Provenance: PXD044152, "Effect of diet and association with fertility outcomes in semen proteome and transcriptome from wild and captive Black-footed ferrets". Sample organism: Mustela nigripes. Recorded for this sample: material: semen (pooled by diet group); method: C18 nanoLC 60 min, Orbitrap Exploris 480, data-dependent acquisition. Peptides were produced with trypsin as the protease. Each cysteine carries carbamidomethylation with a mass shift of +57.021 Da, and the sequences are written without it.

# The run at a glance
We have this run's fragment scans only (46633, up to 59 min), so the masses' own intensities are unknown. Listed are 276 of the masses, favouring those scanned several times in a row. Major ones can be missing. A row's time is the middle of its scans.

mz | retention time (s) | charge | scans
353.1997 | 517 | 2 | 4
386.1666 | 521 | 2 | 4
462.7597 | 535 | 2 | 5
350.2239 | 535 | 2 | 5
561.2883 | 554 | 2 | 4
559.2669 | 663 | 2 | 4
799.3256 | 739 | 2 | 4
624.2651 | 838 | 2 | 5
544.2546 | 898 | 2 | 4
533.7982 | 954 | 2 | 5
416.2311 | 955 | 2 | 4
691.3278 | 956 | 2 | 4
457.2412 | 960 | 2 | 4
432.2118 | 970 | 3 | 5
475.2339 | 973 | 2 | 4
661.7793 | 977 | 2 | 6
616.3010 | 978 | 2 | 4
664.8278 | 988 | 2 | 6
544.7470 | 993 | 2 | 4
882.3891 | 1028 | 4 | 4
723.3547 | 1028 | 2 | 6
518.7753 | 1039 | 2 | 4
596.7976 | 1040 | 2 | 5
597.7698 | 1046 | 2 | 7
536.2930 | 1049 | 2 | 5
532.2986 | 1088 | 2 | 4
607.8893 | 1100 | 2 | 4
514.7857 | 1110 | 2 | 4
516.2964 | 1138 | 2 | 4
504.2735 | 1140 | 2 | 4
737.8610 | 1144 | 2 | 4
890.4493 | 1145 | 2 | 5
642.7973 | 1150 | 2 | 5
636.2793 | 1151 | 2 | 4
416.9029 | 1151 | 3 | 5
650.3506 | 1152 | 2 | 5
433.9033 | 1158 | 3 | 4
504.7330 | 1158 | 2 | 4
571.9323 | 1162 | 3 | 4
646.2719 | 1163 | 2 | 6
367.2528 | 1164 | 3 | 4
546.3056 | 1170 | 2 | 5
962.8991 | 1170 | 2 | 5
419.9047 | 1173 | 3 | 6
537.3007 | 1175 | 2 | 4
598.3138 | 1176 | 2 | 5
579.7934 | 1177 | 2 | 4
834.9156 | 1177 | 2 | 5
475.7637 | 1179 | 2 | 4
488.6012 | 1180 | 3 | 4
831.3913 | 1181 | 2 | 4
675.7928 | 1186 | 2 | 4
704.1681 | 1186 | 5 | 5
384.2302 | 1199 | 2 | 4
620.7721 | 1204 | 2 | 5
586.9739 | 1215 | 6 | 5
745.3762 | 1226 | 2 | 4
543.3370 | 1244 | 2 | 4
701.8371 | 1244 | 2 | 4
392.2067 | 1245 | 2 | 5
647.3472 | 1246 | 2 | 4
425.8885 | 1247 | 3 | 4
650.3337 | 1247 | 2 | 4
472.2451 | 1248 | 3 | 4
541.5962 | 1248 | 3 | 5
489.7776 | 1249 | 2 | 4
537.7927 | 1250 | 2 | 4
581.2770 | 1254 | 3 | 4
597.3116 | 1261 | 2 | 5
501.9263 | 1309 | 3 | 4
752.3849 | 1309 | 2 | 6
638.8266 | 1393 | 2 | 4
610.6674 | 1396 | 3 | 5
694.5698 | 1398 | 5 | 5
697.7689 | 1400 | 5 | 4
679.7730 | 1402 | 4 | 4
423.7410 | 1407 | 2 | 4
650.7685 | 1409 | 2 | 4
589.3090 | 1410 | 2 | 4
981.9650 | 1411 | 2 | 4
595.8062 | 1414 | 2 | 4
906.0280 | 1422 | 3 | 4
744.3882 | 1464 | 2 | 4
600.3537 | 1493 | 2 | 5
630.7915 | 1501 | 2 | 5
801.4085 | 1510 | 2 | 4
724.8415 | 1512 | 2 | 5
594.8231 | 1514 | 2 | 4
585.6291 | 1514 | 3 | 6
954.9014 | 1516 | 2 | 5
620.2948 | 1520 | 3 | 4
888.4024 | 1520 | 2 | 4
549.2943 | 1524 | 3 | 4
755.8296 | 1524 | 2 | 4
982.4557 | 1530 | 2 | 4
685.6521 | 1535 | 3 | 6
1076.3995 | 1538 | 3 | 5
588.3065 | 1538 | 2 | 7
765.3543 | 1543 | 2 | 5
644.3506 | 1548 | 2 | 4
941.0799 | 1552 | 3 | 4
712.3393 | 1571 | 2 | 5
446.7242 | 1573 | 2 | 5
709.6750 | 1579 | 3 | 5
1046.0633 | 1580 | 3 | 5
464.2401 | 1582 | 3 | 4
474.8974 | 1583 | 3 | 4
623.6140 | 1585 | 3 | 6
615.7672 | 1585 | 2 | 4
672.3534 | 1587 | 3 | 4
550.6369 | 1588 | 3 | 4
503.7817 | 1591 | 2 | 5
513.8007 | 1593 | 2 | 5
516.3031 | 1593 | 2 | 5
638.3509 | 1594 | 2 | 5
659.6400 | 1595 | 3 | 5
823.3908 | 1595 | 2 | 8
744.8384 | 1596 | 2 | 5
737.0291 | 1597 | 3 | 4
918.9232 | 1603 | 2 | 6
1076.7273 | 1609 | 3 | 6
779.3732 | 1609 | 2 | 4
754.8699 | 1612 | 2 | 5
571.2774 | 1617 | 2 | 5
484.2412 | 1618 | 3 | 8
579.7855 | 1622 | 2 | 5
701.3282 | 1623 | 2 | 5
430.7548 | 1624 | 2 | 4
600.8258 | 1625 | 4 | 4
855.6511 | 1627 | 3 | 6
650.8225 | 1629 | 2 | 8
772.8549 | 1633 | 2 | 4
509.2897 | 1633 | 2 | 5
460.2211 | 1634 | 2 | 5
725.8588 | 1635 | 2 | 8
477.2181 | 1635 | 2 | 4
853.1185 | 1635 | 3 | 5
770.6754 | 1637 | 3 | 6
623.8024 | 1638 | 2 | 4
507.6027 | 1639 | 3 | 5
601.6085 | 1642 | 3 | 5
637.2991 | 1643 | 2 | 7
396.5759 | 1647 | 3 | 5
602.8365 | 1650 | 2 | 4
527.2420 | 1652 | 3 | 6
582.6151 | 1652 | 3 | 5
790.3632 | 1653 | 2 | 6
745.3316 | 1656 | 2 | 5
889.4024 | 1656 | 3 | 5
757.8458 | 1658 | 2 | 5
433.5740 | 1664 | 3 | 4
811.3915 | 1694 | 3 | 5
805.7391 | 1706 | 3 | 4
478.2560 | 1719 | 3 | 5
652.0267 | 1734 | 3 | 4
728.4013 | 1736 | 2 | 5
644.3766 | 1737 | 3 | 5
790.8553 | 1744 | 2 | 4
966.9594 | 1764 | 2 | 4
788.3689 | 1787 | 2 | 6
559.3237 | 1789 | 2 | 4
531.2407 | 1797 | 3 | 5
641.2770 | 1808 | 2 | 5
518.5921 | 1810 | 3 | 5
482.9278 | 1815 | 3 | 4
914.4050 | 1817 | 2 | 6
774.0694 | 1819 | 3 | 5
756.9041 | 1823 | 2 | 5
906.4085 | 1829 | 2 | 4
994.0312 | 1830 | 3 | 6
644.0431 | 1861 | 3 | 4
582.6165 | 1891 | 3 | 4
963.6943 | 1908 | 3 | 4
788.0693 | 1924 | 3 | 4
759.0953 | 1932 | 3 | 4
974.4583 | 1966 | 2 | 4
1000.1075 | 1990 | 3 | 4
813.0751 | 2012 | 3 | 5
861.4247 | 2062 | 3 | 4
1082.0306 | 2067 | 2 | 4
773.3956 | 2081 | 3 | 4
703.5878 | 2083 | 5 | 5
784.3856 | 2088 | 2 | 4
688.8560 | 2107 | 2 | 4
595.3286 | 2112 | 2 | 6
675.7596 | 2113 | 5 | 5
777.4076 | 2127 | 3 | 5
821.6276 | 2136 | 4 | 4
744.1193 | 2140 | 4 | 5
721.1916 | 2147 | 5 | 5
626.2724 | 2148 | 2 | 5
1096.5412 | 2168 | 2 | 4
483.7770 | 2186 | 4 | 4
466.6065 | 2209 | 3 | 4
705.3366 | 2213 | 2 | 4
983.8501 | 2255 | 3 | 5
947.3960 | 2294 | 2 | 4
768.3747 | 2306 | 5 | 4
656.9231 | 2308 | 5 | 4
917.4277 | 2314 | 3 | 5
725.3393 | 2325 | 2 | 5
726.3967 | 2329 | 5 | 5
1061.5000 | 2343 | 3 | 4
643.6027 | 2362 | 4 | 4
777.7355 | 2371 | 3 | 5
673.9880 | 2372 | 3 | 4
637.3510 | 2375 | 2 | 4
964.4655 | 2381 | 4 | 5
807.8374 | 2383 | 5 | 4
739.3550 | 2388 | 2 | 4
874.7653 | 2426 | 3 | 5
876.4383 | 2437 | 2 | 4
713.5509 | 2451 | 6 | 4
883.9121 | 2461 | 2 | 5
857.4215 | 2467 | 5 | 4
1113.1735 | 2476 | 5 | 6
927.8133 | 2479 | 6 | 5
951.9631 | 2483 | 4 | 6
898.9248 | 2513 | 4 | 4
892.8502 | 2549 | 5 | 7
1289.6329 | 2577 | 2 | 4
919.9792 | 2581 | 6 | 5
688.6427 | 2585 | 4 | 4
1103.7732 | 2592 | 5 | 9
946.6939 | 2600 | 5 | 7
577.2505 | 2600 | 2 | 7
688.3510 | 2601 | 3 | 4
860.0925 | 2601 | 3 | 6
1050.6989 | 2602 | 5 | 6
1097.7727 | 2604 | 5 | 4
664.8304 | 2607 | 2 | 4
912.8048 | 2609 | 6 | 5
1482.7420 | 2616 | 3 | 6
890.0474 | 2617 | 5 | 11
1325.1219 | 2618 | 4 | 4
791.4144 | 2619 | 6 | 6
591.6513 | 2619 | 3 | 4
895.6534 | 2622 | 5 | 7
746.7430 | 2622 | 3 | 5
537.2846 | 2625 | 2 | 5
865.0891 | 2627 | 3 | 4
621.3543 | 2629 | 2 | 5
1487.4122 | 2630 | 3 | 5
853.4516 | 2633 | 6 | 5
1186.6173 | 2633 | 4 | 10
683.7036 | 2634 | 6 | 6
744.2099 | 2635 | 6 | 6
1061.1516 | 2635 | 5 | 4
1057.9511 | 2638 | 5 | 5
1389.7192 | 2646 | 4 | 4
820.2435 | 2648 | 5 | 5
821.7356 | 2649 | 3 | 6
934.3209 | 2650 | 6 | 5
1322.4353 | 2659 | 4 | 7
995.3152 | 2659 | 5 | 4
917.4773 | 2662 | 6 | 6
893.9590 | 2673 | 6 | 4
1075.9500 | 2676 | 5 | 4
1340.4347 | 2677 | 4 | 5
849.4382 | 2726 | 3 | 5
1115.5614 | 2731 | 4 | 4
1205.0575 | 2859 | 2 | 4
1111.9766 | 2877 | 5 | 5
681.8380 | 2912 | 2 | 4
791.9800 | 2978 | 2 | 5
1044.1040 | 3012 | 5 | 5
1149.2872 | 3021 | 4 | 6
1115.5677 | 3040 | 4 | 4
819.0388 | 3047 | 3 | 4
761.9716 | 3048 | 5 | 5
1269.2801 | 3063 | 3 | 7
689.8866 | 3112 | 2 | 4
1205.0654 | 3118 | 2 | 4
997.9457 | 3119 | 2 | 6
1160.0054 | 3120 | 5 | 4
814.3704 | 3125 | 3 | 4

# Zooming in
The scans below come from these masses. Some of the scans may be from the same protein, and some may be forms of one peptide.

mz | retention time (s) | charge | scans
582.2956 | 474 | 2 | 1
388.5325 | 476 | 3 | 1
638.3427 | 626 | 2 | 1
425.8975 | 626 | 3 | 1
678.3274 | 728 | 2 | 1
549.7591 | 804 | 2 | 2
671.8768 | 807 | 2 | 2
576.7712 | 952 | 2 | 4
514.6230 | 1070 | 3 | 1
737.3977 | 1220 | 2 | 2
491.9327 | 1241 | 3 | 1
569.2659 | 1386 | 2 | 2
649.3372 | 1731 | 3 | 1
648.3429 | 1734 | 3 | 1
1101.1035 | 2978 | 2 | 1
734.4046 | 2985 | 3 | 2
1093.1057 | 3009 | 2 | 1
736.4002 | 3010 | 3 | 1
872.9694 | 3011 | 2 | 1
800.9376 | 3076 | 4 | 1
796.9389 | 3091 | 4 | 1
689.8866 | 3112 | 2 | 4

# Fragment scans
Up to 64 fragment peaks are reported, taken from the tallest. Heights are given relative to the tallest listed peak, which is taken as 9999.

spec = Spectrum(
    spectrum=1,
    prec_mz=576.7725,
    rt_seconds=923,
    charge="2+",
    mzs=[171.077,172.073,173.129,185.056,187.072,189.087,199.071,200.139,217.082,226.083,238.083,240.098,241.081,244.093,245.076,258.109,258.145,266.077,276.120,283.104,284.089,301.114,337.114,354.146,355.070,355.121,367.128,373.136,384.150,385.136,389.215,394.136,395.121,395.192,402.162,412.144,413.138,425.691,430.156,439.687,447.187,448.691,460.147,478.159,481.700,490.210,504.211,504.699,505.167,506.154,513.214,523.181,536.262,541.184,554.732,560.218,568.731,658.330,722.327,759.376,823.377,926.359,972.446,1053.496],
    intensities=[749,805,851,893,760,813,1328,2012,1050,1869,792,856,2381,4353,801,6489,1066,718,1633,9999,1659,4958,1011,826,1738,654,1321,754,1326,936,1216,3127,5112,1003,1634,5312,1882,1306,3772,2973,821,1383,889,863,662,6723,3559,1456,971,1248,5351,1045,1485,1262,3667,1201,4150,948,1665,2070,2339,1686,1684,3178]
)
Matched peaks:
389.215	y3 +NQK
722.327	y5 +M[+15.9949]W
823.377	y6 +T
217.082	b2 +ES
258.145	y2-NH3
658.330	y5-CH4SO
759.376	y6-CH4SO
199.071	b2-H2O
189.087	a2
ID: ESLTM[+15.9949]WNQK
Estimated probability: 0.90
Competing matches: nothing close
From: A-kinase anchor protein 4 (AKAP4, A0A8U0MUB6, Mustela putorius)

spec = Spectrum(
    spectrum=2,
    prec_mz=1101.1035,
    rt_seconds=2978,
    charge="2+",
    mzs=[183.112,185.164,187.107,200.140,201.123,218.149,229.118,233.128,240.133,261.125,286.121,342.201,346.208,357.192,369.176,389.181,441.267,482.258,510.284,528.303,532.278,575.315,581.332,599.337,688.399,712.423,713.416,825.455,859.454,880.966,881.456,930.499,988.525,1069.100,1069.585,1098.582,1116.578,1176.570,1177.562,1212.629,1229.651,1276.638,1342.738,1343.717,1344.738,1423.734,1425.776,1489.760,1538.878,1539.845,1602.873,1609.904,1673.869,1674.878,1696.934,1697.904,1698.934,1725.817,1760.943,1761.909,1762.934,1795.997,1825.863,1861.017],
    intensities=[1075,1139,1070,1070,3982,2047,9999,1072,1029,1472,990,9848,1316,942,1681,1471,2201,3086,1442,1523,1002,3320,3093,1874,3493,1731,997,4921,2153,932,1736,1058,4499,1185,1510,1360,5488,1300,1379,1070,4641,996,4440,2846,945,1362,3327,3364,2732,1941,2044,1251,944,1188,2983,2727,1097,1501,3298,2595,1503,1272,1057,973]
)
Matched peaks:
218.149	y2 +AK
346.208	y3 +Q
575.315	y5 +TQ
688.399	y6 +L
825.455	y7 +H
988.525	y8 +Y
1116.578	y9 +Q
1229.651	y10 +I
1342.738	y11 +L
1489.760	y12 +M[+15.9949]
1602.873	y13 +L
1760.943	y15 +SA
880.966	y15(2+)
930.499	y16(2+) +V
229.118	b2 +DL
342.201	b3 +I
441.267	b4 +V
528.303	b5 +S
599.337	b6 +A
712.423	b7 +L
859.454	b8 +M[+15.9949]
200.140	y2-H2O
1098.582	y9-H2O
1212.629	y10-NH3
1425.776	y12-CH4SO
1609.904	y14-CH4SO
1696.934	y15-CH4SO
1795.997	y16-CH4SO
510.284	b5-H2O
581.332	b6-H2O
201.123	a2
1069.100	prec-CH4SO(2+)
187.107	int VS
261.125	int LM[+15.9949]
ID: DLIVSALM[+15.9949]LIQYHLTQQAK
Estimated probability: 0.99
Competing matches: nothing close
From: A-kinase anchor protein 4 (AKAP4, A0A8U0MUB6, Mustela putorius)

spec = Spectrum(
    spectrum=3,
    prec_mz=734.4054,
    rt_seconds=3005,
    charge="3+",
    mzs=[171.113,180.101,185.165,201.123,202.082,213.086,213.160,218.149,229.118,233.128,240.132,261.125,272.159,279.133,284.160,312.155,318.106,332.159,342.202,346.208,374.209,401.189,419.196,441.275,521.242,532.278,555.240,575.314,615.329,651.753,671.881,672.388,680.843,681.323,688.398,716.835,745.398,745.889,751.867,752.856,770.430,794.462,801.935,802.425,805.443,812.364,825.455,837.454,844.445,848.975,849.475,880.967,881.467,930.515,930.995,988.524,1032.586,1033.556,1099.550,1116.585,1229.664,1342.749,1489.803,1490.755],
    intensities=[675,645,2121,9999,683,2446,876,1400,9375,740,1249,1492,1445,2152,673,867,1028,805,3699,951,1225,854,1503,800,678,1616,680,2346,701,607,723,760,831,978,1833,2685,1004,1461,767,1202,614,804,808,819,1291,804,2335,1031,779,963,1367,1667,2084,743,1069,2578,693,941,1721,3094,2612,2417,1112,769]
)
The same neutral mass as scan 2, at another charge and at about the same time. The peaks in common include that scan's y6, y7, y8, y9, y10, y11, y15(2+) and y16(2+).
Matched peaks:
218.149	y2 +AK
346.208	y3 +Q
575.314	y5 +TQ
688.398	y6 +L
825.455	y7 +H
988.524	y8 +Y
1116.585	y9 +Q
1229.664	y10 +I
615.329	y10(2+)
1342.749	y11 +L
671.881	y11(2+)
745.398	y12(2+) +M[+15.9949]
801.935	y13(2+) +L
837.454	y14(2+) +A
880.967	y15(2+) +S
930.515	y16(2+) +V
229.118	b2 +DL
342.202	b3 +I
441.275	b4 +V
1099.550	y9-NH3
848.975	y15-CH4SO(2+)
805.443	b14-NH3(2+)
201.123	a2
185.165	int IV-CO
213.160	int IV
261.125	int LM[+15.9949]
272.159	int SAL
374.209	int LM[+15.9949]L
419.196	int SALM[+15.9949]
672.388	y11(2+)+i
849.475	y15-CH4SO(2+)+i
881.467	y15(2+)+i
ID: DLIVSALM[+15.9949]LIQYHLTQQAK
Estimated probability: 0.99
Competing matches: nothing close
From: A-kinase anchor protein 4 (AKAP4, A0A8U0MUB6, Mustela putorius)

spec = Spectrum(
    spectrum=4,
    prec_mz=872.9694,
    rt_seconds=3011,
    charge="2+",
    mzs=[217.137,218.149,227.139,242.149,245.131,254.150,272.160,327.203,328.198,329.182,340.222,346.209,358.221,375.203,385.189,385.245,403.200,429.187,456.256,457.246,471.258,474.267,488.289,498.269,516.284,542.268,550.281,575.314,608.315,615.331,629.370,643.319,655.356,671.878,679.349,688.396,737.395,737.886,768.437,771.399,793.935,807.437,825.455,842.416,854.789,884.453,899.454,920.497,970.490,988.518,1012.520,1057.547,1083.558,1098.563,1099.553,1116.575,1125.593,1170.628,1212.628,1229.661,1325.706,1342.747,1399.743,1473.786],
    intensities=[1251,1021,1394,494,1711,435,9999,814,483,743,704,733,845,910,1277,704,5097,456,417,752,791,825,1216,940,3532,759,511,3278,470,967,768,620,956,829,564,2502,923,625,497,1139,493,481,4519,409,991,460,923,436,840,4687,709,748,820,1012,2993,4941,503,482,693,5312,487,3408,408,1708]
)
Against scan 2, this peptide measures about 456.27 Da lighter. Shared peaks include that scan's y3, y5, y6, y7, y8, y9, y10 and y11.
Matched peaks:
218.149	y2 +AK
346.209	y3 +Q
474.267	y4 +Q
575.314	y5 +T
688.396	y6 +L
825.455	y7 +H
988.518	y8 +Y
1116.575	y9 +Q
1229.661	y10 +I
615.331	y10(2+)
1342.747	y11 +L
671.878	y11(2+)
1473.786	y12 +M
737.395	y12(2+)
793.935	y13(2+) +L
272.160	b3 +SAL
403.200	b4 +M
516.284	b5 +L
629.370	b6 +I
920.497	b8 +QY
1057.547	b9 +H
1170.628	b10 +L
1399.743	b12 +TQ
328.198	y3-H2O
329.182	y3-NH3
456.256	y4-H2O
1098.563	y9-H2O
1099.553	y9-NH3
550.281	y9-NH3(2+)
1212.628	y10-NH3
1325.706	y11-NH3
254.150	b3-H2O
385.189	b4-H2O
498.269	b5-H2O
375.203	a4
488.289	a5
217.137	int LM-CO
242.149	int IQ
245.131	int LM
429.187	int QYH
471.258	int LTQQ
542.268	int IQYH
ID: SALMLIQYHLTQQAK
Estimated probability: 0.99
Competing matches: nothing close
From: A-kinase anchor protein 4 (AKAP4, A0A8U0MUB6, Mustela putorius)

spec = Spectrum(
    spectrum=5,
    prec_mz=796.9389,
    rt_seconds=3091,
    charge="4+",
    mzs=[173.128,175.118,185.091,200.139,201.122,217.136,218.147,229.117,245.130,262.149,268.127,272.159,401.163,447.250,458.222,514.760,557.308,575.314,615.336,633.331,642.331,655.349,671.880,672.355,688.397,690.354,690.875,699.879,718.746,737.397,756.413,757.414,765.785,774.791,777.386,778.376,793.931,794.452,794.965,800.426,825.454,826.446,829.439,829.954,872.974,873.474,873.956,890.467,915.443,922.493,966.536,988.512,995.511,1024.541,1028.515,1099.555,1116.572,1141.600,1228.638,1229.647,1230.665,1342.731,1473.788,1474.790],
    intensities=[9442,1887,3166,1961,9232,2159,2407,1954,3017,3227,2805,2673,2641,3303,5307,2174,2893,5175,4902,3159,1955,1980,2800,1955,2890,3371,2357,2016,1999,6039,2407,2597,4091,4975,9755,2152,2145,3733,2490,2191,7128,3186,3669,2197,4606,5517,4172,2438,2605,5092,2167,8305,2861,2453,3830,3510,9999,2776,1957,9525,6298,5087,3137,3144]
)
Relative to scan 4, the neutral mass is about 1439.80 Da heavier. Recurring here: scan 4's y9, y10, y10(2+), y11, y11(2+), y12, y12(2+) and y13(2+).
Matched peaks:
218.147	y2 +AK
575.314	y5 +TQQ
688.397	y6 +L
825.454	y7 +H
988.512	y8 +Y
1116.572	y9 +Q
1229.647	y10 +I
615.336	y10(2+)
1342.731	y11 +L
671.880	y11(2+)
1473.788	y12 +M
737.397	y12(2+)
793.931	y13(2+) +L
829.439	y14(2+) +A
872.974	y15(2+) +S
922.493	y16(2+) +V
1024.541	y28(3+)
201.122	b2 +IS
1228.638	b12
200.139	y2-H2O
557.308	y5-H2O
1099.555	y9-NH3
173.128	a2
185.091	int SP
217.136	int LM-CO
229.117	int DL
245.130	int LM
272.159	int SLA
401.163	int PSTD
873.474	y15(2+)+i
1474.790	y12+i
ID: ISPSTDSLAKDLIVSALMLIQYHLTQQAK
Estimated probability: 0.99
Competing matches: nothing close
From: A-kinase anchor protein 4 (AKAP4, A0A8U0MUB6, Mustela putorius)

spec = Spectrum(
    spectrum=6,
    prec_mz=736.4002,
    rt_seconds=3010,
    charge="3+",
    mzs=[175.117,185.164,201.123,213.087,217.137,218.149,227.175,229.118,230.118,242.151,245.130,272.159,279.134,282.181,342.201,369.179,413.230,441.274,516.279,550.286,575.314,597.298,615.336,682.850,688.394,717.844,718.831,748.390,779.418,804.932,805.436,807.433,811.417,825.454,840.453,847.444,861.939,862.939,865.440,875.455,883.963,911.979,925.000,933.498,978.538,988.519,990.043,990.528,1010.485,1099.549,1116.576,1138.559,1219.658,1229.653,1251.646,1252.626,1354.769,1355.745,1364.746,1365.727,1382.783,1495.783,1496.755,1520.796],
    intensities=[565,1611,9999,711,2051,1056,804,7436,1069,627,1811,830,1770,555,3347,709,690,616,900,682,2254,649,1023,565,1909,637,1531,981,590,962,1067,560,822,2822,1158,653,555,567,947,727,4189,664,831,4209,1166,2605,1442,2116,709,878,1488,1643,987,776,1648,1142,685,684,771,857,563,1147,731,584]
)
Matched peaks: none made
ID: no peptide assigned

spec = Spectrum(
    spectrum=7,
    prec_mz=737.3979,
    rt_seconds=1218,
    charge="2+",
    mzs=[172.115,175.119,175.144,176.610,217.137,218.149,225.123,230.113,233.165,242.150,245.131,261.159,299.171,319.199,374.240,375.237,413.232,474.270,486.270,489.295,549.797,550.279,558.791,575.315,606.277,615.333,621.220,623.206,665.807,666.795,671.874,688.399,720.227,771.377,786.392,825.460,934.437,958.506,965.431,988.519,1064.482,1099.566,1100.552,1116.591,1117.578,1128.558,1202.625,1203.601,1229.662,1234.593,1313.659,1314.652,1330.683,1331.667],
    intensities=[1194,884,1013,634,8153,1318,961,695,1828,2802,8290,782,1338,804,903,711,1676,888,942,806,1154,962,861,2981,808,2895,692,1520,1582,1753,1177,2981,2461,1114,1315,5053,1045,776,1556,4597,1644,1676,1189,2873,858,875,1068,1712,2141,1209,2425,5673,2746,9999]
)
Compared with scan 4, the neutral mass is about 271.14 Da lighter. Recurring here: that scan's y5, y6, y7, y8, y9, y10, y10(2+) and y11(2+). Moved by the same mass: that scan's b9 to 786.392 (b6 here).
Matched peaks:
218.149	y2 +AK
474.270	y4 +QQ
575.315	y5 +T
688.399	y6 +L
825.460	y7 +H
413.232	y7(2+)
988.519	y8 +Y
1116.591	y9 +Q
558.791	y9(2+)
1229.662	y10 +I
615.333	y10(2+)
671.874	y11(2+) +L
245.131	b2 +ML
486.270	b4 +IQ
786.392	b6 +YH
1099.566	y9-NH3
549.797	y9-H2O(2+)
550.279	y9-NH3(2+)
217.137	a2
230.113	int TQ
242.150	int IQ
ID: MLIQYHLTQQAK
Estimated probability: 0.99
Competing matches: nothing close
From: A-kinase anchor protein 4 (AKAP4, A0A8U0MUB6, Mustela putorius)

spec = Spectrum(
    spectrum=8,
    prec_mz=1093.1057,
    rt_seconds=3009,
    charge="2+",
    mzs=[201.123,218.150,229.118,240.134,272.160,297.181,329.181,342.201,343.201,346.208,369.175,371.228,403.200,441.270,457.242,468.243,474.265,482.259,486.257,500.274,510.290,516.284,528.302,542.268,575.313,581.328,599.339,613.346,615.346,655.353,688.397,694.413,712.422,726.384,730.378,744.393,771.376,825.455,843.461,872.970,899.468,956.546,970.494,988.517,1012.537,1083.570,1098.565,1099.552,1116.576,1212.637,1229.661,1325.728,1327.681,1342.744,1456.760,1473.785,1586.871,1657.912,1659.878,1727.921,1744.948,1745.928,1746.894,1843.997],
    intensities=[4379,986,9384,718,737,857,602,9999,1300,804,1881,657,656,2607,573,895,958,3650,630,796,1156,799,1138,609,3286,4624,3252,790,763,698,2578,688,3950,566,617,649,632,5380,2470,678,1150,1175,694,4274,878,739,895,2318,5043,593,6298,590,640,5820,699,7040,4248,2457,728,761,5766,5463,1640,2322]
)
Relative to scan 2, the neutral mass is about 16.00 Da lighter. Recurring here: that scan's y3, y5, y6, y7, y8, y9, y10 and y11. Moved by the same mass, divided by the ion's charge: scan 2's b8 to 843.461, y12 to 1473.785, y13 to 1586.871, y15 to 1744.948, y15(2+) to 872.970.
Matched peaks:
218.150	y2 +AK
346.208	y3 +Q
474.265	y4 +Q
575.313	y5 +T
688.397	y6 +L
825.455	y7 +H
988.517	y8 +Y
1116.576	y9 +Q
1229.661	y10 +I
1342.744	y11 +L
1473.785	y12 +M
1586.871	y13 +L
1657.912	y14 +A
1744.948	y15 +S
872.970	y15(2+)
1843.997	y16 +V
229.118	b2 +DL
342.201	b3 +I
441.270	b4 +V
528.302	b5 +S
599.339	b6 +A
712.422	b7 +L
843.461	b8 +M
956.546	b9 +L
329.181	y3-NH3
457.242	y4-NH3
1098.565	y9-H2O
1099.552	y9-NH3
1212.637	y10-NH3
1325.728	y11-NH3
1456.760	y12-NH3
1727.921	y15-NH3
510.290	b5-H2O
581.328	b6-H2O
694.413	b7-H2O
201.123	a2
272.160	int SAL
371.228	int IVSA
403.200	int SALM
542.268	int IQYH
ID: DLIVSALMLIQYHLTQQAK
Estimated probability: 0.99
Competing matches: nothing close
From: A-kinase anchor protein 4 (AKAP4, A0A8U0MUB6, Mustela putorius)

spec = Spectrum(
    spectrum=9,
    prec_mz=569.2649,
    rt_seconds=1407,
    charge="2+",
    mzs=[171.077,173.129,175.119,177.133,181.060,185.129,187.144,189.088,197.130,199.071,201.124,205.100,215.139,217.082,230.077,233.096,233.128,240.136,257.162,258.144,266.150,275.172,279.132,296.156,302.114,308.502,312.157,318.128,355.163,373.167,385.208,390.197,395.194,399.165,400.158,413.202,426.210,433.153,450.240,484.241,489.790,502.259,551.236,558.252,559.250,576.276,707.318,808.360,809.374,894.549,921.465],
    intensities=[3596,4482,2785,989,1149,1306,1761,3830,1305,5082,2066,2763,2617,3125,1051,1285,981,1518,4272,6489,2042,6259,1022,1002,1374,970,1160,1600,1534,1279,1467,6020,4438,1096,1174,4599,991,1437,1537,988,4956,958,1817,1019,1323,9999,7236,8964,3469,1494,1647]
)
Compared with scan 1, this peptide measures about 15.02 Da lighter. Shared peaks include that scan's b2. Moved by the same mass: that scan's y5 to 707.318, y6 to 808.360.
Matched peaks:
275.172	y2 +QK
390.197	y3 +N[+0.9840]
576.276	y4 +W
707.318	y5 +M
808.360	y6 +T
921.465	y7 +L
217.082	b2 +ES
257.162	y2-H2O
258.144	y2-NH3
373.167	y3-NH3
559.250	y4-NH3
199.071	b2-H2O
312.157	b3-H2O
413.202	b4-H2O
189.088	a2
173.129	int SL-CO
187.144	int LT-CO
197.130	int LT-H2O
201.124	int SL
205.100	int TM-CO
215.139	int LT
233.096	int TM
302.114	int WN[+0.9840]
318.128	int MW
433.153	int MWN[+0.9840]
ID: ESLTMWN[+0.9840]QK
Estimated probability: 0.99
Competing matches: nothing close
From: A-kinase anchor protein 4 (AKAP4, A0A8U0MUB6, Mustela putorius)

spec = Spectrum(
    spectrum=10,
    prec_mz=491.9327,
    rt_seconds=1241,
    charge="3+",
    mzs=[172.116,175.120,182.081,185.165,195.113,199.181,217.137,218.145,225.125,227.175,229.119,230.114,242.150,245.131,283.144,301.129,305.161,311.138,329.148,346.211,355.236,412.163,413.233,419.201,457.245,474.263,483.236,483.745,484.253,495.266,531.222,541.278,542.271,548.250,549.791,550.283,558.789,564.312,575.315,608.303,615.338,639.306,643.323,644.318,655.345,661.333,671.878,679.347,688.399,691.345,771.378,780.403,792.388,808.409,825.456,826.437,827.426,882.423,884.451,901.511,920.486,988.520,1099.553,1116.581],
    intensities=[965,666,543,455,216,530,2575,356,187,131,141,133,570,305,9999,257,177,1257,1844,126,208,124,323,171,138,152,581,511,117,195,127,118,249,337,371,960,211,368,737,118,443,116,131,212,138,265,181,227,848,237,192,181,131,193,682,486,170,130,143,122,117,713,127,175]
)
Same neutral mass as scan 7, at another charge and at about the same time. Recurring here: scan 7's y6, y7, y7(2+), y8, y9, y9(2+), y10(2+) and y11(2+).
Matched peaks:
346.211	y3 +QAK
474.263	y4 +Q
575.315	y5 +T
688.399	y6 +L
825.456	y7 +H
413.233	y7(2+)
988.520	y8 +Y
1116.581	y9 +Q
558.789	y9(2+)
615.338	y10(2+) +I
671.878	y11(2+) +L
245.131	b2 +ML
457.245	y4-NH3
1099.553	y9-NH3
549.791	y9-H2O(2+)
550.283	y9-NH3(2+)
655.345	b11-H2O(2+)
217.137	a2
355.236	int LIQ
542.271	int IQYH
ID: MLIQYHLTQQAK
Estimated probability: 0.99
Competing matches: nothing close
From: A-kinase anchor protein 4 (AKAP4, A0A8U0MUB6, Mustela putorius)

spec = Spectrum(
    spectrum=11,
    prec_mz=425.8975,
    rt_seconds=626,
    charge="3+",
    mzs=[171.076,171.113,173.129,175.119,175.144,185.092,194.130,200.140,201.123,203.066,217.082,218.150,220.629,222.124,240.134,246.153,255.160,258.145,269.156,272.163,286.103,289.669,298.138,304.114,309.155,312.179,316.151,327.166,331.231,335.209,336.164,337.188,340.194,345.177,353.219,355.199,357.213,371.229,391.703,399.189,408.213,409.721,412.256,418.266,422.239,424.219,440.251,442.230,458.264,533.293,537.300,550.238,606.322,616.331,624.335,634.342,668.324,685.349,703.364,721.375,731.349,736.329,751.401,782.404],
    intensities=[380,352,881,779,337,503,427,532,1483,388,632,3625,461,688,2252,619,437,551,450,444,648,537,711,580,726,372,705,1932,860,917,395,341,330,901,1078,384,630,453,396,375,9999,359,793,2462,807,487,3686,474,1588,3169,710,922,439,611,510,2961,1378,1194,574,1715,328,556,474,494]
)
Matched peaks:
218.150	y2 +AK
331.231	y3 +L
418.266	y4 +S
533.293	y5 +D
634.342	y6 +T
721.375	y7 +S
409.721	y8(2+) +P
258.145	b2 +EK
371.229	b3 +I
458.264	b4 +S
200.140	y2-H2O
201.123	y2-NH3
616.331	y6-H2O
703.364	y7-H2O
240.134	b2-H2O
353.219	b3-H2O
440.251	b4-H2O
220.629	b4-H2O(2+)
537.300	b5-H2O
269.156	b5-H2O(2+)
624.335	b6-H2O
185.092	int SP
203.066	int DS
217.082	int TD
286.103	int STD-H2O
298.138	int DSL-H2O
304.114	int STD
316.151	int DSL
ID: EKISPSTDSLAK
Estimated probability: 0.99
Competing matches: nothing close
From: A-kinase anchor protein 4 (AKAP4, A0A8U0MUB6, Mustela putorius)

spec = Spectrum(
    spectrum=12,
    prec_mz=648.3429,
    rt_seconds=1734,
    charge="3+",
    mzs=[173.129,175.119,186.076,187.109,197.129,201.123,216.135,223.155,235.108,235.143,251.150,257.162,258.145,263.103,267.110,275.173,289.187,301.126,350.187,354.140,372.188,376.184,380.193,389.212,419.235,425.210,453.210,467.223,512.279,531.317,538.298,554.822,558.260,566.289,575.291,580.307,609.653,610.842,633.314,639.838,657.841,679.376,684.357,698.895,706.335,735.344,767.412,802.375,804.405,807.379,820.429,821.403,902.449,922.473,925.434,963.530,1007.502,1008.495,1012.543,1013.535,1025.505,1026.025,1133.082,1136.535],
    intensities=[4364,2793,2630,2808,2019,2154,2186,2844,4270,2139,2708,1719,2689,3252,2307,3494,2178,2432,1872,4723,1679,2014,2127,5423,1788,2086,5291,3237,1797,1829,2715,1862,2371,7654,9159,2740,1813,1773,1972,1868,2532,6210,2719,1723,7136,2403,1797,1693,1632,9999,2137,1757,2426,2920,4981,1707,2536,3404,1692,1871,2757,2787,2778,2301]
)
Matched peaks:
275.173	y2 +QK
389.212	y3 +N
575.291	y4 +W
706.335	y5 +M
807.379	y6 +T
1007.502	y8 +SL
1136.535	y9 +E
922.473	y15(2+)
187.109	b2 +VS
453.210	b4 +EH
566.289	b5 +I
679.376	b6 +L
512.279	b9(2+) +KES
257.162	y2-H2O
258.145	y2-NH3
372.188	y3-NH3
558.260	y4-NH3
902.449	y7-H2O
538.298	a5
354.140	int SEH
380.193	int EHI
467.223	int SEHI
ID: VSEHILKESLTMWNQK
Estimated probability: 0.99
Competing matches: nothing close
From: A-kinase anchor protein 4 (AKAP4, A0A8U0MUB6, Mustela putorius)

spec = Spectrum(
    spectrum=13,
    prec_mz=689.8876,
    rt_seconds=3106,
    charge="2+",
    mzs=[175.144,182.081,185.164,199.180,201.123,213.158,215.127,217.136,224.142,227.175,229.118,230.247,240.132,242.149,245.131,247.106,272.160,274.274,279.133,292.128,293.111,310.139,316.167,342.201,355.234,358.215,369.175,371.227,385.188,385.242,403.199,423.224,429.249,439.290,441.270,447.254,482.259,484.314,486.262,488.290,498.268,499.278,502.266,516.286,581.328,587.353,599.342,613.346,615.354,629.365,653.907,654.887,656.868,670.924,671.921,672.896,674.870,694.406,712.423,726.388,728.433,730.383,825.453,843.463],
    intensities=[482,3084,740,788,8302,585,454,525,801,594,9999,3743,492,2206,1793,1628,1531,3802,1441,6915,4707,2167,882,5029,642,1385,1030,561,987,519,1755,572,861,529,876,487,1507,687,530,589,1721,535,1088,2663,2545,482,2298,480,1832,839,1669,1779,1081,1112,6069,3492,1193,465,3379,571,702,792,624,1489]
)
Relative to scan 8, this peptide measures about 806.44 Da lighter. Recurring here: scan 8's b2, b3, b4, b6, b7 and b8. Moved by the same mass: that scan's y8 to 182.081 (y1 here), y9 to 310.139 (y2 here), y10 to 423.224 (y3 here).
Matched peaks:
182.081	y1 +Y
310.139	y2 +Q
423.224	y3 +I
229.118	b2 +DL
342.201	b3 +I
441.270	b4 +V
599.342	b6 +SA
712.423	b7 +L
843.463	b8 +M
292.128	y2-H2O
293.111	y2-NH3
581.328	b6-H2O
694.406	b7-H2O
825.453	b8-H2O
201.123	a2
272.160	int SAL
316.167	int ALM
355.234	int LIQ
358.215	int LML
371.227	int IVSA
403.199	int SALM
429.249	int ALML
ID: DLIVSALMLIQY
Estimated probability: 0.99
Competing matches: nothing close
From: A-kinase anchor protein 4 (AKAP4, A0A8U0MUB6, Mustela putorius)

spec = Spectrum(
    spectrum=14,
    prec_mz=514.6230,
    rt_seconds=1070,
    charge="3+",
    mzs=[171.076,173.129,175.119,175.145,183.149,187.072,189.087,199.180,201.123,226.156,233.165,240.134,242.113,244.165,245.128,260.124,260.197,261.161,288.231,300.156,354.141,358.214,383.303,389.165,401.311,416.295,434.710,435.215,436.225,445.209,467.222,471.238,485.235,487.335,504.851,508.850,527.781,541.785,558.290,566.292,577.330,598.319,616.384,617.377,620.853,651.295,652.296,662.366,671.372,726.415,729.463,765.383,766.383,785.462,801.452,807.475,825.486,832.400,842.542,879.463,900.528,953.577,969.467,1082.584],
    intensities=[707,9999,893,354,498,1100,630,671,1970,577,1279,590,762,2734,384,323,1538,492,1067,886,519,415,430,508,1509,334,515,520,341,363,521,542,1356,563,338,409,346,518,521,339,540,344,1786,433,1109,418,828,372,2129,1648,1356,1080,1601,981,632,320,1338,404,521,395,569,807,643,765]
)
Matched peaks:
260.197	y2 +LK
726.415	y6
825.486	y7 +V
953.577	y8 +K
577.330	y10(2+) +AE
620.853	y11(2+) +S
671.372	y12(2+) +T
201.123	b2 +SL
807.475	y7-H2O
662.366	y12-H2O(2+)
173.129	a2
242.113	int TSA-H2O
260.124	int TSA
354.141	int SEH
389.165	int TSAE
467.222	int SEHI
ID: SLTSAEKVSEHILK
Estimated probability: 0.99
Competing matches: nothing close
From: A-kinase anchor protein 4 (AKAP4, A0A8U0MUB6, Mustela putorius)

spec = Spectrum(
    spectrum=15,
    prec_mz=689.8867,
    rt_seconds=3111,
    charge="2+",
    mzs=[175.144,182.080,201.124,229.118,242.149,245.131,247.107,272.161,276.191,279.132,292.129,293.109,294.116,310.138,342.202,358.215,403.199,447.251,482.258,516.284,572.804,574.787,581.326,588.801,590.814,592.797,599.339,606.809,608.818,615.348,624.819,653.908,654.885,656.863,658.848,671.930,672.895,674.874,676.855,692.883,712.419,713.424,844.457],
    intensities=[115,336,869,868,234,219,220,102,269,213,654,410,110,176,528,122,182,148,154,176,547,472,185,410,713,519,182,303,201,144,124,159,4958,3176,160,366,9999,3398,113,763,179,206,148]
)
Same precursor as scan 13 and at about the same time. Shared peaks include that scan's b2, b3, b6, b7, y1 and y2.
Matched peaks:
182.080	y1 +Y
310.138	y2 +Q
229.118	b2 +DL
342.202	b3 +I
599.339	b6 +VSA
712.419	b7 +L
292.129	y2-H2O
293.109	y2-NH3
581.326	b6-H2O
201.124	a2
ID: DLIVSALMLIQY
Estimated probability: 0.90
Competing matches: nothing close
From: A-kinase anchor protein 4 (AKAP4, A0A8U0MUB6, Mustela putorius)

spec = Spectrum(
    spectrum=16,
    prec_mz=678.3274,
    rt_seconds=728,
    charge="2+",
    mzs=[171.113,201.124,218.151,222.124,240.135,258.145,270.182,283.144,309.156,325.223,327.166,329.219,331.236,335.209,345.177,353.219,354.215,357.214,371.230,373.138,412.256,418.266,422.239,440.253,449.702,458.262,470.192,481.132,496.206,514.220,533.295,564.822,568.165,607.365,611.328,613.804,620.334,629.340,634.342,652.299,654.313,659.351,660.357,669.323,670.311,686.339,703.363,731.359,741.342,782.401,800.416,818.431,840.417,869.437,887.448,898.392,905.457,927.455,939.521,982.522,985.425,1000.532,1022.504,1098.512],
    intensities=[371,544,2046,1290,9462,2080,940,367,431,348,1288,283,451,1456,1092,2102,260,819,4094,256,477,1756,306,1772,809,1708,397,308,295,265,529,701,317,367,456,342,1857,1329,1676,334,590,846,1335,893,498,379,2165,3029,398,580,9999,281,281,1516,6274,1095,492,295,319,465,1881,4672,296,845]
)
Against scan 11, this peptide measures about 79.97 Da heavier. The peaks in common include that scan's b2, b3, b4, y2, y3, y4, y5 and y6. Moved by the same mass, divided by the ion's charge: that scan's y8(2+) to 449.702.
Matched peaks:
218.151	y2 +AK
331.236	y3 +L
418.266	y4 +S
533.295	y5 +D
634.342	y6 +T
898.392	y8 +PS[+79.9663]
449.702	y8(2+)
985.425	y9 +S
1098.512	y10 +I
613.804	y11(2+) +K
258.145	b2 +EK
371.230	b3 +I
458.262	b4 +S
201.124	y2-NH3
703.363	y7-H3PO4
800.416	y8-H3PO4
887.448	y9-H3PO4
1000.532	y10-H3PO4
564.822	y11-H3PO4(2+)
240.135	b2-H2O
353.219	b3-H2O
440.253	b4-H2O
840.417	b8-H3PO4
629.340	prec-H3PO4(2+)
669.323	prec-H2O(2+)
329.219	int KIS
481.132	int PS[+79.9663]TD
568.165	int PS[+79.9663]TDS
ID: EKISPS[+79.9663]TDSLAK
Estimated probability: 0.98
Competing matches: nothing close
From: A-kinase anchor protein 4 (AKAP4, A0A8U0MUB6, Mustela putorius)

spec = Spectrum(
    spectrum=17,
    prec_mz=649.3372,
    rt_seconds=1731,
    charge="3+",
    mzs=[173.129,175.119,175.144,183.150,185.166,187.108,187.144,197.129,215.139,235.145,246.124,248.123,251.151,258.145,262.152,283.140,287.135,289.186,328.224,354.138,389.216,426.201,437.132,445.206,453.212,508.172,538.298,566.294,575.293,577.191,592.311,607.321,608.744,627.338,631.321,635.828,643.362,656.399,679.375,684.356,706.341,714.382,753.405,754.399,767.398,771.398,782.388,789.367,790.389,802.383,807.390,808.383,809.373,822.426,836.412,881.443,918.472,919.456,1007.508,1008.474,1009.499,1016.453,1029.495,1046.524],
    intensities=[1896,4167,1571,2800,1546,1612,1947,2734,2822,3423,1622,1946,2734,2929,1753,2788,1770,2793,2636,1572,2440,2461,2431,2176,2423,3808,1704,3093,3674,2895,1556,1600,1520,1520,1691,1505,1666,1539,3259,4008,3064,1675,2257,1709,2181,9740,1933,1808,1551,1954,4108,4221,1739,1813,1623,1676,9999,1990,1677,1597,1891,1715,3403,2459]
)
Matched peaks:
389.216	y3 +NQK
575.293	y4 +W
706.341	y5 +M
807.390	y6 +T
1007.508	y8 +SL
187.108	b2 +VS
453.212	b4 +EH
566.294	b5 +I
679.375	b6 +L
258.145	y2-NH3
789.367	y6-H2O
538.298	a5
ID: VSEHILKESLTMWNQK selected as M+3
Estimated probability: 0.90
Competing matches: nothing close
From: A-kinase anchor protein 4 (AKAP4, A0A8U0MUB6, Mustela putorius)

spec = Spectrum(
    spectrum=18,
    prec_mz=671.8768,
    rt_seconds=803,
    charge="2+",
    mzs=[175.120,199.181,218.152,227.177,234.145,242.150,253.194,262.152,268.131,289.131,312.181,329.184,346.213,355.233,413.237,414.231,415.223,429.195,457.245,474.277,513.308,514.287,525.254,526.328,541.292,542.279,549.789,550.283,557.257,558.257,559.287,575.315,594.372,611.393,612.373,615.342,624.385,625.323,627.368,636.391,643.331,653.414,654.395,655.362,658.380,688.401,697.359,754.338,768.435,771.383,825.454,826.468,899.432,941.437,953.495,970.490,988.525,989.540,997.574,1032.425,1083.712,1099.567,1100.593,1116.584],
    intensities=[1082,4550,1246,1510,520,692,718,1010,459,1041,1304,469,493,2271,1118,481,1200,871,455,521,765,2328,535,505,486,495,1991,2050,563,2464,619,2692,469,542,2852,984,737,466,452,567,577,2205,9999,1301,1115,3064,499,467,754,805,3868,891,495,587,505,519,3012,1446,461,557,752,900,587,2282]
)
Compared with scan 10, this peptide measures about 131.04 Da lighter. Shared peaks include that scan's y3, y5, y6, y7, y7(2+), y8, y9 and y10(2+).
Matched peaks:
218.152	y2 +AK
346.213	y3 +Q
575.315	y5 +TQ
688.401	y6 +L
825.454	y7 +H
413.237	y7(2+)
988.525	y8 +Y
1116.584	y9 +Q
615.342	y10(2+) +I
227.177	b2 +LI
355.233	b3 +Q
655.362	b5 +YH
768.435	b6 +L
329.184	y3-NH3
457.245	y4-NH3
1099.567	y9-NH3
549.789	y9-H2O(2+)
550.283	y9-NH3(2+)
199.181	a2
627.368	a5
242.150	int IQ
ID: LIQYHLTQQAK
Estimated probability: 0.99
Competing matches: nothing close
From: A-kinase anchor protein 4 (AKAP4, A0A8U0MUB6, Mustela putorius)

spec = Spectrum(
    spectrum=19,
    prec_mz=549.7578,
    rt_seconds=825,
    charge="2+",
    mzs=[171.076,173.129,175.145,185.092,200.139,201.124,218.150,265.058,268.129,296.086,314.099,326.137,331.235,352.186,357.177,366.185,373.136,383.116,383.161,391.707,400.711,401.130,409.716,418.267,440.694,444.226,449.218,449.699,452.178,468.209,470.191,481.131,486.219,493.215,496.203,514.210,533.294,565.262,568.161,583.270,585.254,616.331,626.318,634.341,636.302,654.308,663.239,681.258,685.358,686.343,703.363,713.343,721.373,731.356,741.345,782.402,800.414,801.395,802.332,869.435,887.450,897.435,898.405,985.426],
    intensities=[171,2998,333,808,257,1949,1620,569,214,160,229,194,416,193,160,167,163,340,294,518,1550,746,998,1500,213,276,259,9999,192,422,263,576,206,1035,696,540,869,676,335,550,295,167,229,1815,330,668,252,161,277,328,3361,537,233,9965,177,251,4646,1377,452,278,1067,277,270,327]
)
Compared with scan 16, this peptide measures about 257.14 Da lighter. Recurring here: that scan's y2, y3, y4, y5, y6, y8(2+) and y9. Moved by the same mass: that scan's b4 to 201.124 (b2 here).
Matched peaks:
218.150	y2 +AK
331.235	y3 +L
418.267	y4 +S
533.294	y5 +D
634.341	y6 +T
449.699	y8(2+) +PS[+79.9663]
985.426	y9 +S
493.215	y9(2+)
201.124	b2 +IS
200.139	y2-H2O
616.331	y6-H2O
703.363	y7-H3PO4
352.186	y7-H3PO4(2+)
800.414	y8-H3PO4
400.711	y8-H3PO4(2+)
440.694	y8-H2O(2+)
887.450	y9-H3PO4
444.226	y9-H3PO4(2+)
583.270	b6-H3PO4
663.239	b6-H2O
173.129	a2
185.092	int SP
265.058	int PS[+79.9663]
481.131	int PS[+79.9663]TD
568.161	int PS[+79.9663]TDS
ID: ISPS[+79.9663]TDSLAK
Estimated probability: 0.99
Competing matches: nothing close
From: A-kinase anchor protein 4 (AKAP4, A0A8U0MUB6, Mustela putorius)

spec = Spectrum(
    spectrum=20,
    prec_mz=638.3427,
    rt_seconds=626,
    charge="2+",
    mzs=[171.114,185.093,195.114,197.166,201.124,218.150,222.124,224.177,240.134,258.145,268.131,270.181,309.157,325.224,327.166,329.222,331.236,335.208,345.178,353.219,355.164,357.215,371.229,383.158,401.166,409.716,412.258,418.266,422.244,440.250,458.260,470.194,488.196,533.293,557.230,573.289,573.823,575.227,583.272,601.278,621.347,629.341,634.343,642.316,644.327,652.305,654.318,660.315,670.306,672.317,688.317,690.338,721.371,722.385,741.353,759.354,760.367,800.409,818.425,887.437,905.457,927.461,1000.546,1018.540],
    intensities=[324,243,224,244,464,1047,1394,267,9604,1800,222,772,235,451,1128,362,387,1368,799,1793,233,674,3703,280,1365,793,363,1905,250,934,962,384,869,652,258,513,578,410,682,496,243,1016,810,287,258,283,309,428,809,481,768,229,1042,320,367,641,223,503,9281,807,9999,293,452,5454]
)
The same neutral mass as scan 11, in a different charge state and at about the same time. Shared peaks include scan 11's b4, y2, y3, y4, y5, y6, y7 and y8(2+).
Matched peaks:
218.150	y2 +AK
331.236	y3 +L
418.266	y4 +S
533.293	y5 +D
634.343	y6 +T
721.371	y7 +S
818.425	y8 +P
409.716	y8(2+)
905.457	y9 +S
1018.540	y10 +I
573.823	y11(2+) +K
258.145	b2 +EK
371.229	b3 +I
458.260	b4 +S
201.124	y2-NH3
309.157	y6-NH3(2+)
800.409	y8-H2O
240.134	b2-H2O
353.219	b3-H2O
440.250	b4-H2O
629.341	prec-H2O(2+)
185.093	int SP
401.166	int PSTD
488.196	int PSTDS
ID: EKISPSTDSLAK
Estimated probability: 0.99
Competing matches: nothing close
From: A-kinase anchor protein 4 (AKAP4, A0A8U0MUB6, Mustela putorius)

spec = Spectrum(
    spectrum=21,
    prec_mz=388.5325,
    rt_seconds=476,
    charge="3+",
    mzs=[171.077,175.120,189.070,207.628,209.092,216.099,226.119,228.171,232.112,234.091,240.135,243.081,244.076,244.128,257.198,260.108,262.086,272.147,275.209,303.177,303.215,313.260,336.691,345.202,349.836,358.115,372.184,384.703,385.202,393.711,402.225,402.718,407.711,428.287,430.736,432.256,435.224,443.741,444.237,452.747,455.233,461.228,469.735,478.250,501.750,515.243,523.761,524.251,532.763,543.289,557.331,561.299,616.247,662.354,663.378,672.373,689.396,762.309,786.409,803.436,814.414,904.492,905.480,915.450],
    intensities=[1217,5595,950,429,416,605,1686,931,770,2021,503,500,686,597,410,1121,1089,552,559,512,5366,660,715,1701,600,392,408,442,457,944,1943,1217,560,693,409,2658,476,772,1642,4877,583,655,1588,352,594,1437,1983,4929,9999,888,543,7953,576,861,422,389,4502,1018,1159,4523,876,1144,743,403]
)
Matched peaks:
175.120	y1 +R
303.215	y2 +K
432.256	y3 +E
561.299	y4 +E
689.396	y5 +K
345.202	y5(2+)
803.436	y6 +N
402.225	y6(2+)
904.492	y7 +T
452.747	y7(2+)
532.763	y8(2+) +C
260.108	b2 +VC
207.628	y3-H2O(2+)
543.289	y4-H2O
272.147	y4-H2O(2+)
672.373	y5-NH3
336.691	y5-NH3(2+)
786.409	y6-NH3
393.711	y6-NH3(2+)
443.741	y7-H2O(2+)
444.237	y7-NH3(2+)
523.761	y8-H2O(2+)
524.251	y8-NH3(2+)
232.112	a2
216.099	int TN
234.091	int CT-CO
244.076	int CT-H2O
262.086	int CT
ID: VCTNKEEKR
Estimated probability: 0.99
Competing matches: nothing close
From: A-kinase anchor protein 4 (AKAP4, A0A8U0MUB6, Mustela putorius)

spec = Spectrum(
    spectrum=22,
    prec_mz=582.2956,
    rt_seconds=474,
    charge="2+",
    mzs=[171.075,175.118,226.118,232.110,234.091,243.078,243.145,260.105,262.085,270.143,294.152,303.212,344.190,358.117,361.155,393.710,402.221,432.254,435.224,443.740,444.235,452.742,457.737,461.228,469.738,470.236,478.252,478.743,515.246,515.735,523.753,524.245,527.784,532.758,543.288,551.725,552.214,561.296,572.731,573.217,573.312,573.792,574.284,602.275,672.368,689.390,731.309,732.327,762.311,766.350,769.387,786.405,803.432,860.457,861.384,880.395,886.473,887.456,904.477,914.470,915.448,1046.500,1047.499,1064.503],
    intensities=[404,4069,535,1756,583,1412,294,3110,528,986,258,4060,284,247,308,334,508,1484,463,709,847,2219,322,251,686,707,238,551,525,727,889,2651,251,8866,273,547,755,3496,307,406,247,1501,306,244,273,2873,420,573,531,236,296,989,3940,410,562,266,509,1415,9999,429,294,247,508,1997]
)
Same neutral mass as scan 21, in a different charge state and at about the same time. Recurring here: scan 21's y3, y4, y5, y6, y6(2+), y7, y7(2+) and y8(2+).
Matched peaks:
175.118	y1 +R
303.212	y2 +K
432.254	y3 +E
561.296	y4 +E
689.390	y5 +K
803.432	y6 +N
402.221	y6(2+)
904.477	y7 +T
452.742	y7(2+)
1064.503	y8 +C
532.758	y8(2+)
260.105	b2 +VC
361.155	b3 +T
732.327	b6 +NKE
543.288	y4-H2O
672.368	y5-NH3
786.405	y6-NH3
393.710	y6-NH3(2+)
886.473	y7-H2O
887.456	y7-NH3
443.740	y7-H2O(2+)
444.235	y7-NH3(2+)
1046.500	y8-H2O
523.753	y8-H2O(2+)
524.245	y8-NH3(2+)
232.110	a2
234.091	int CT-CO
243.145	int NK
262.085	int CT
344.190	int TNK
ID: VCTNKEEKR
Estimated probability: 0.99
Competing matches: nothing close
From: A-kinase anchor protein 4 (AKAP4, A0A8U0MUB6, Mustela putorius)

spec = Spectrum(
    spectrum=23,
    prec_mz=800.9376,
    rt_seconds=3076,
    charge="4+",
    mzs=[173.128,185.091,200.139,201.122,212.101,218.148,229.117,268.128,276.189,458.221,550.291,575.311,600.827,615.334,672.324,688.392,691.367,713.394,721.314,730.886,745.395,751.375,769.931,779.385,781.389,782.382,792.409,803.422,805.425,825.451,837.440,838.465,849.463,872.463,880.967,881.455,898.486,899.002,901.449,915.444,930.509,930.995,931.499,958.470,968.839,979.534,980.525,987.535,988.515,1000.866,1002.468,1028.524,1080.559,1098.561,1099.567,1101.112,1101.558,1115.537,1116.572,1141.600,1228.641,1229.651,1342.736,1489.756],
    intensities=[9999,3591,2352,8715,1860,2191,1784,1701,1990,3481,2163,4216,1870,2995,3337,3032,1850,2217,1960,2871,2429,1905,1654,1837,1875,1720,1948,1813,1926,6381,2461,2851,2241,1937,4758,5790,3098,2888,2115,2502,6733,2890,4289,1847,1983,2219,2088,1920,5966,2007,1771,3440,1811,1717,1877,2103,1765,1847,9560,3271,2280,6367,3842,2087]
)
Compared with scan 5, this peptide measures about 15.99 Da heavier. Shared peaks include scan 5's y5, y6, y7, y8, y9, y10, y10(2+) and y11. Moved by the same mass, divided by the ion's charge: scan 5's y12 to 1489.756, y12(2+) to 745.395, y14(2+) to 837.440, y15(2+) to 880.967, y16(2+) to 930.509.
Matched peaks:
218.148	y2 +AK
575.311	y5 +TQQ
688.392	y6 +L
825.451	y7 +H
988.515	y8 +Y
1116.572	y9 +Q
1229.651	y10 +I
615.334	y10(2+)
1342.736	y11 +L
1489.756	y12 +M[+15.9949]
745.395	y12(2+)
837.440	y14(2+) +AL
880.967	y15(2+) +S
930.509	y16(2+) +V
1101.112	y19(2+) +DLI
838.465	y22(3+) +LAK
1000.866	y27(3+)
201.122	b2 +IS
1115.537	b11
1228.641	b12 +L
200.139	y2-H2O
1098.561	y9-H2O
1099.567	y9-NH3
550.291	y9-NH3(2+)
713.394	y12-CH4SO(2+)
872.463	y15-NH3(2+)
173.128	a2
185.091	int SP
229.117	int DL
ID: ISPSTDSLAKDLIVSALM[+15.9949]LIQYHLTQQAK
Estimated probability: 0.99
Competing matches: nothing close
From: A-kinase anchor protein 4 (AKAP4, A0A8U0MUB6, Mustela putorius)

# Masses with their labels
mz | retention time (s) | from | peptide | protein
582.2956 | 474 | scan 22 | VCTNKEEKR | AKAP4
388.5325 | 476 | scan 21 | VCTNKEEKR | AKAP4
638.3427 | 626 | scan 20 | EKISPSTDSLAK | AKAP4
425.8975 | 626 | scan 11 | EKISPSTDSLAK | AKAP4
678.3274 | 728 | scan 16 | EKISPS[+79.9663]TDSLAK | AKAP4
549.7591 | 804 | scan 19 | ISPS[+79.9663]TDSLAK | AKAP4
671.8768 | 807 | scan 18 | LIQYHLTQQAK | AKAP4
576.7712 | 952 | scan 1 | ESLTM[+15.9949]WNQK | AKAP4
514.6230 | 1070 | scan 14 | SLTSAEKVSEHILK | AKAP4
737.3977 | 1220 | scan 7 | MLIQYHLTQQAK | AKAP4
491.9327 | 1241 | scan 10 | MLIQYHLTQQAK | AKAP4
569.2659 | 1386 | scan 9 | ESLTMWN[+0.9840]QK | AKAP4
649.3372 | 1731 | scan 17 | VSEHILKESLTMWNQK selected as M+3 | AKAP4
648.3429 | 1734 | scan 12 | VSEHILKESLTMWNQK | AKAP4
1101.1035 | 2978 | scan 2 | DLIVSALM[+15.9949]LIQYHLTQQAK | AKAP4
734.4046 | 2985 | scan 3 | DLIVSALM[+15.9949]LIQYHLTQQAK | AKAP4
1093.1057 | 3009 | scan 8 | DLIVSALMLIQYHLTQQAK | AKAP4
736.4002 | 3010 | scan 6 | unlabelled | -
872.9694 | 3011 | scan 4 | SALMLIQYHLTQQAK | AKAP4
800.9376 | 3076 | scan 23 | ISPSTDSLAKDLIVSALM[+15.9949]LIQYHLTQQAK | AKAP4
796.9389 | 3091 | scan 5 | ISPSTDSLAKDLIVSALMLIQYHLTQQAK | AKAP4
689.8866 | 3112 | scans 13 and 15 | DLIVSALMLIQY | AKAP4

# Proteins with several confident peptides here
- Scans 1, 2, 3, 4, 5, 7, 8, 9, 10, 11, 12, 13, 14, 15, 16, 17, 18, 19, 20, 21, 22 and 23: 12 peptides of A-kinase anchor protein 4 (AKAP4, A0A8U0MUB6, Mustela putorius). These scans cover residues 480-502 and 513-552 of its 847 residues.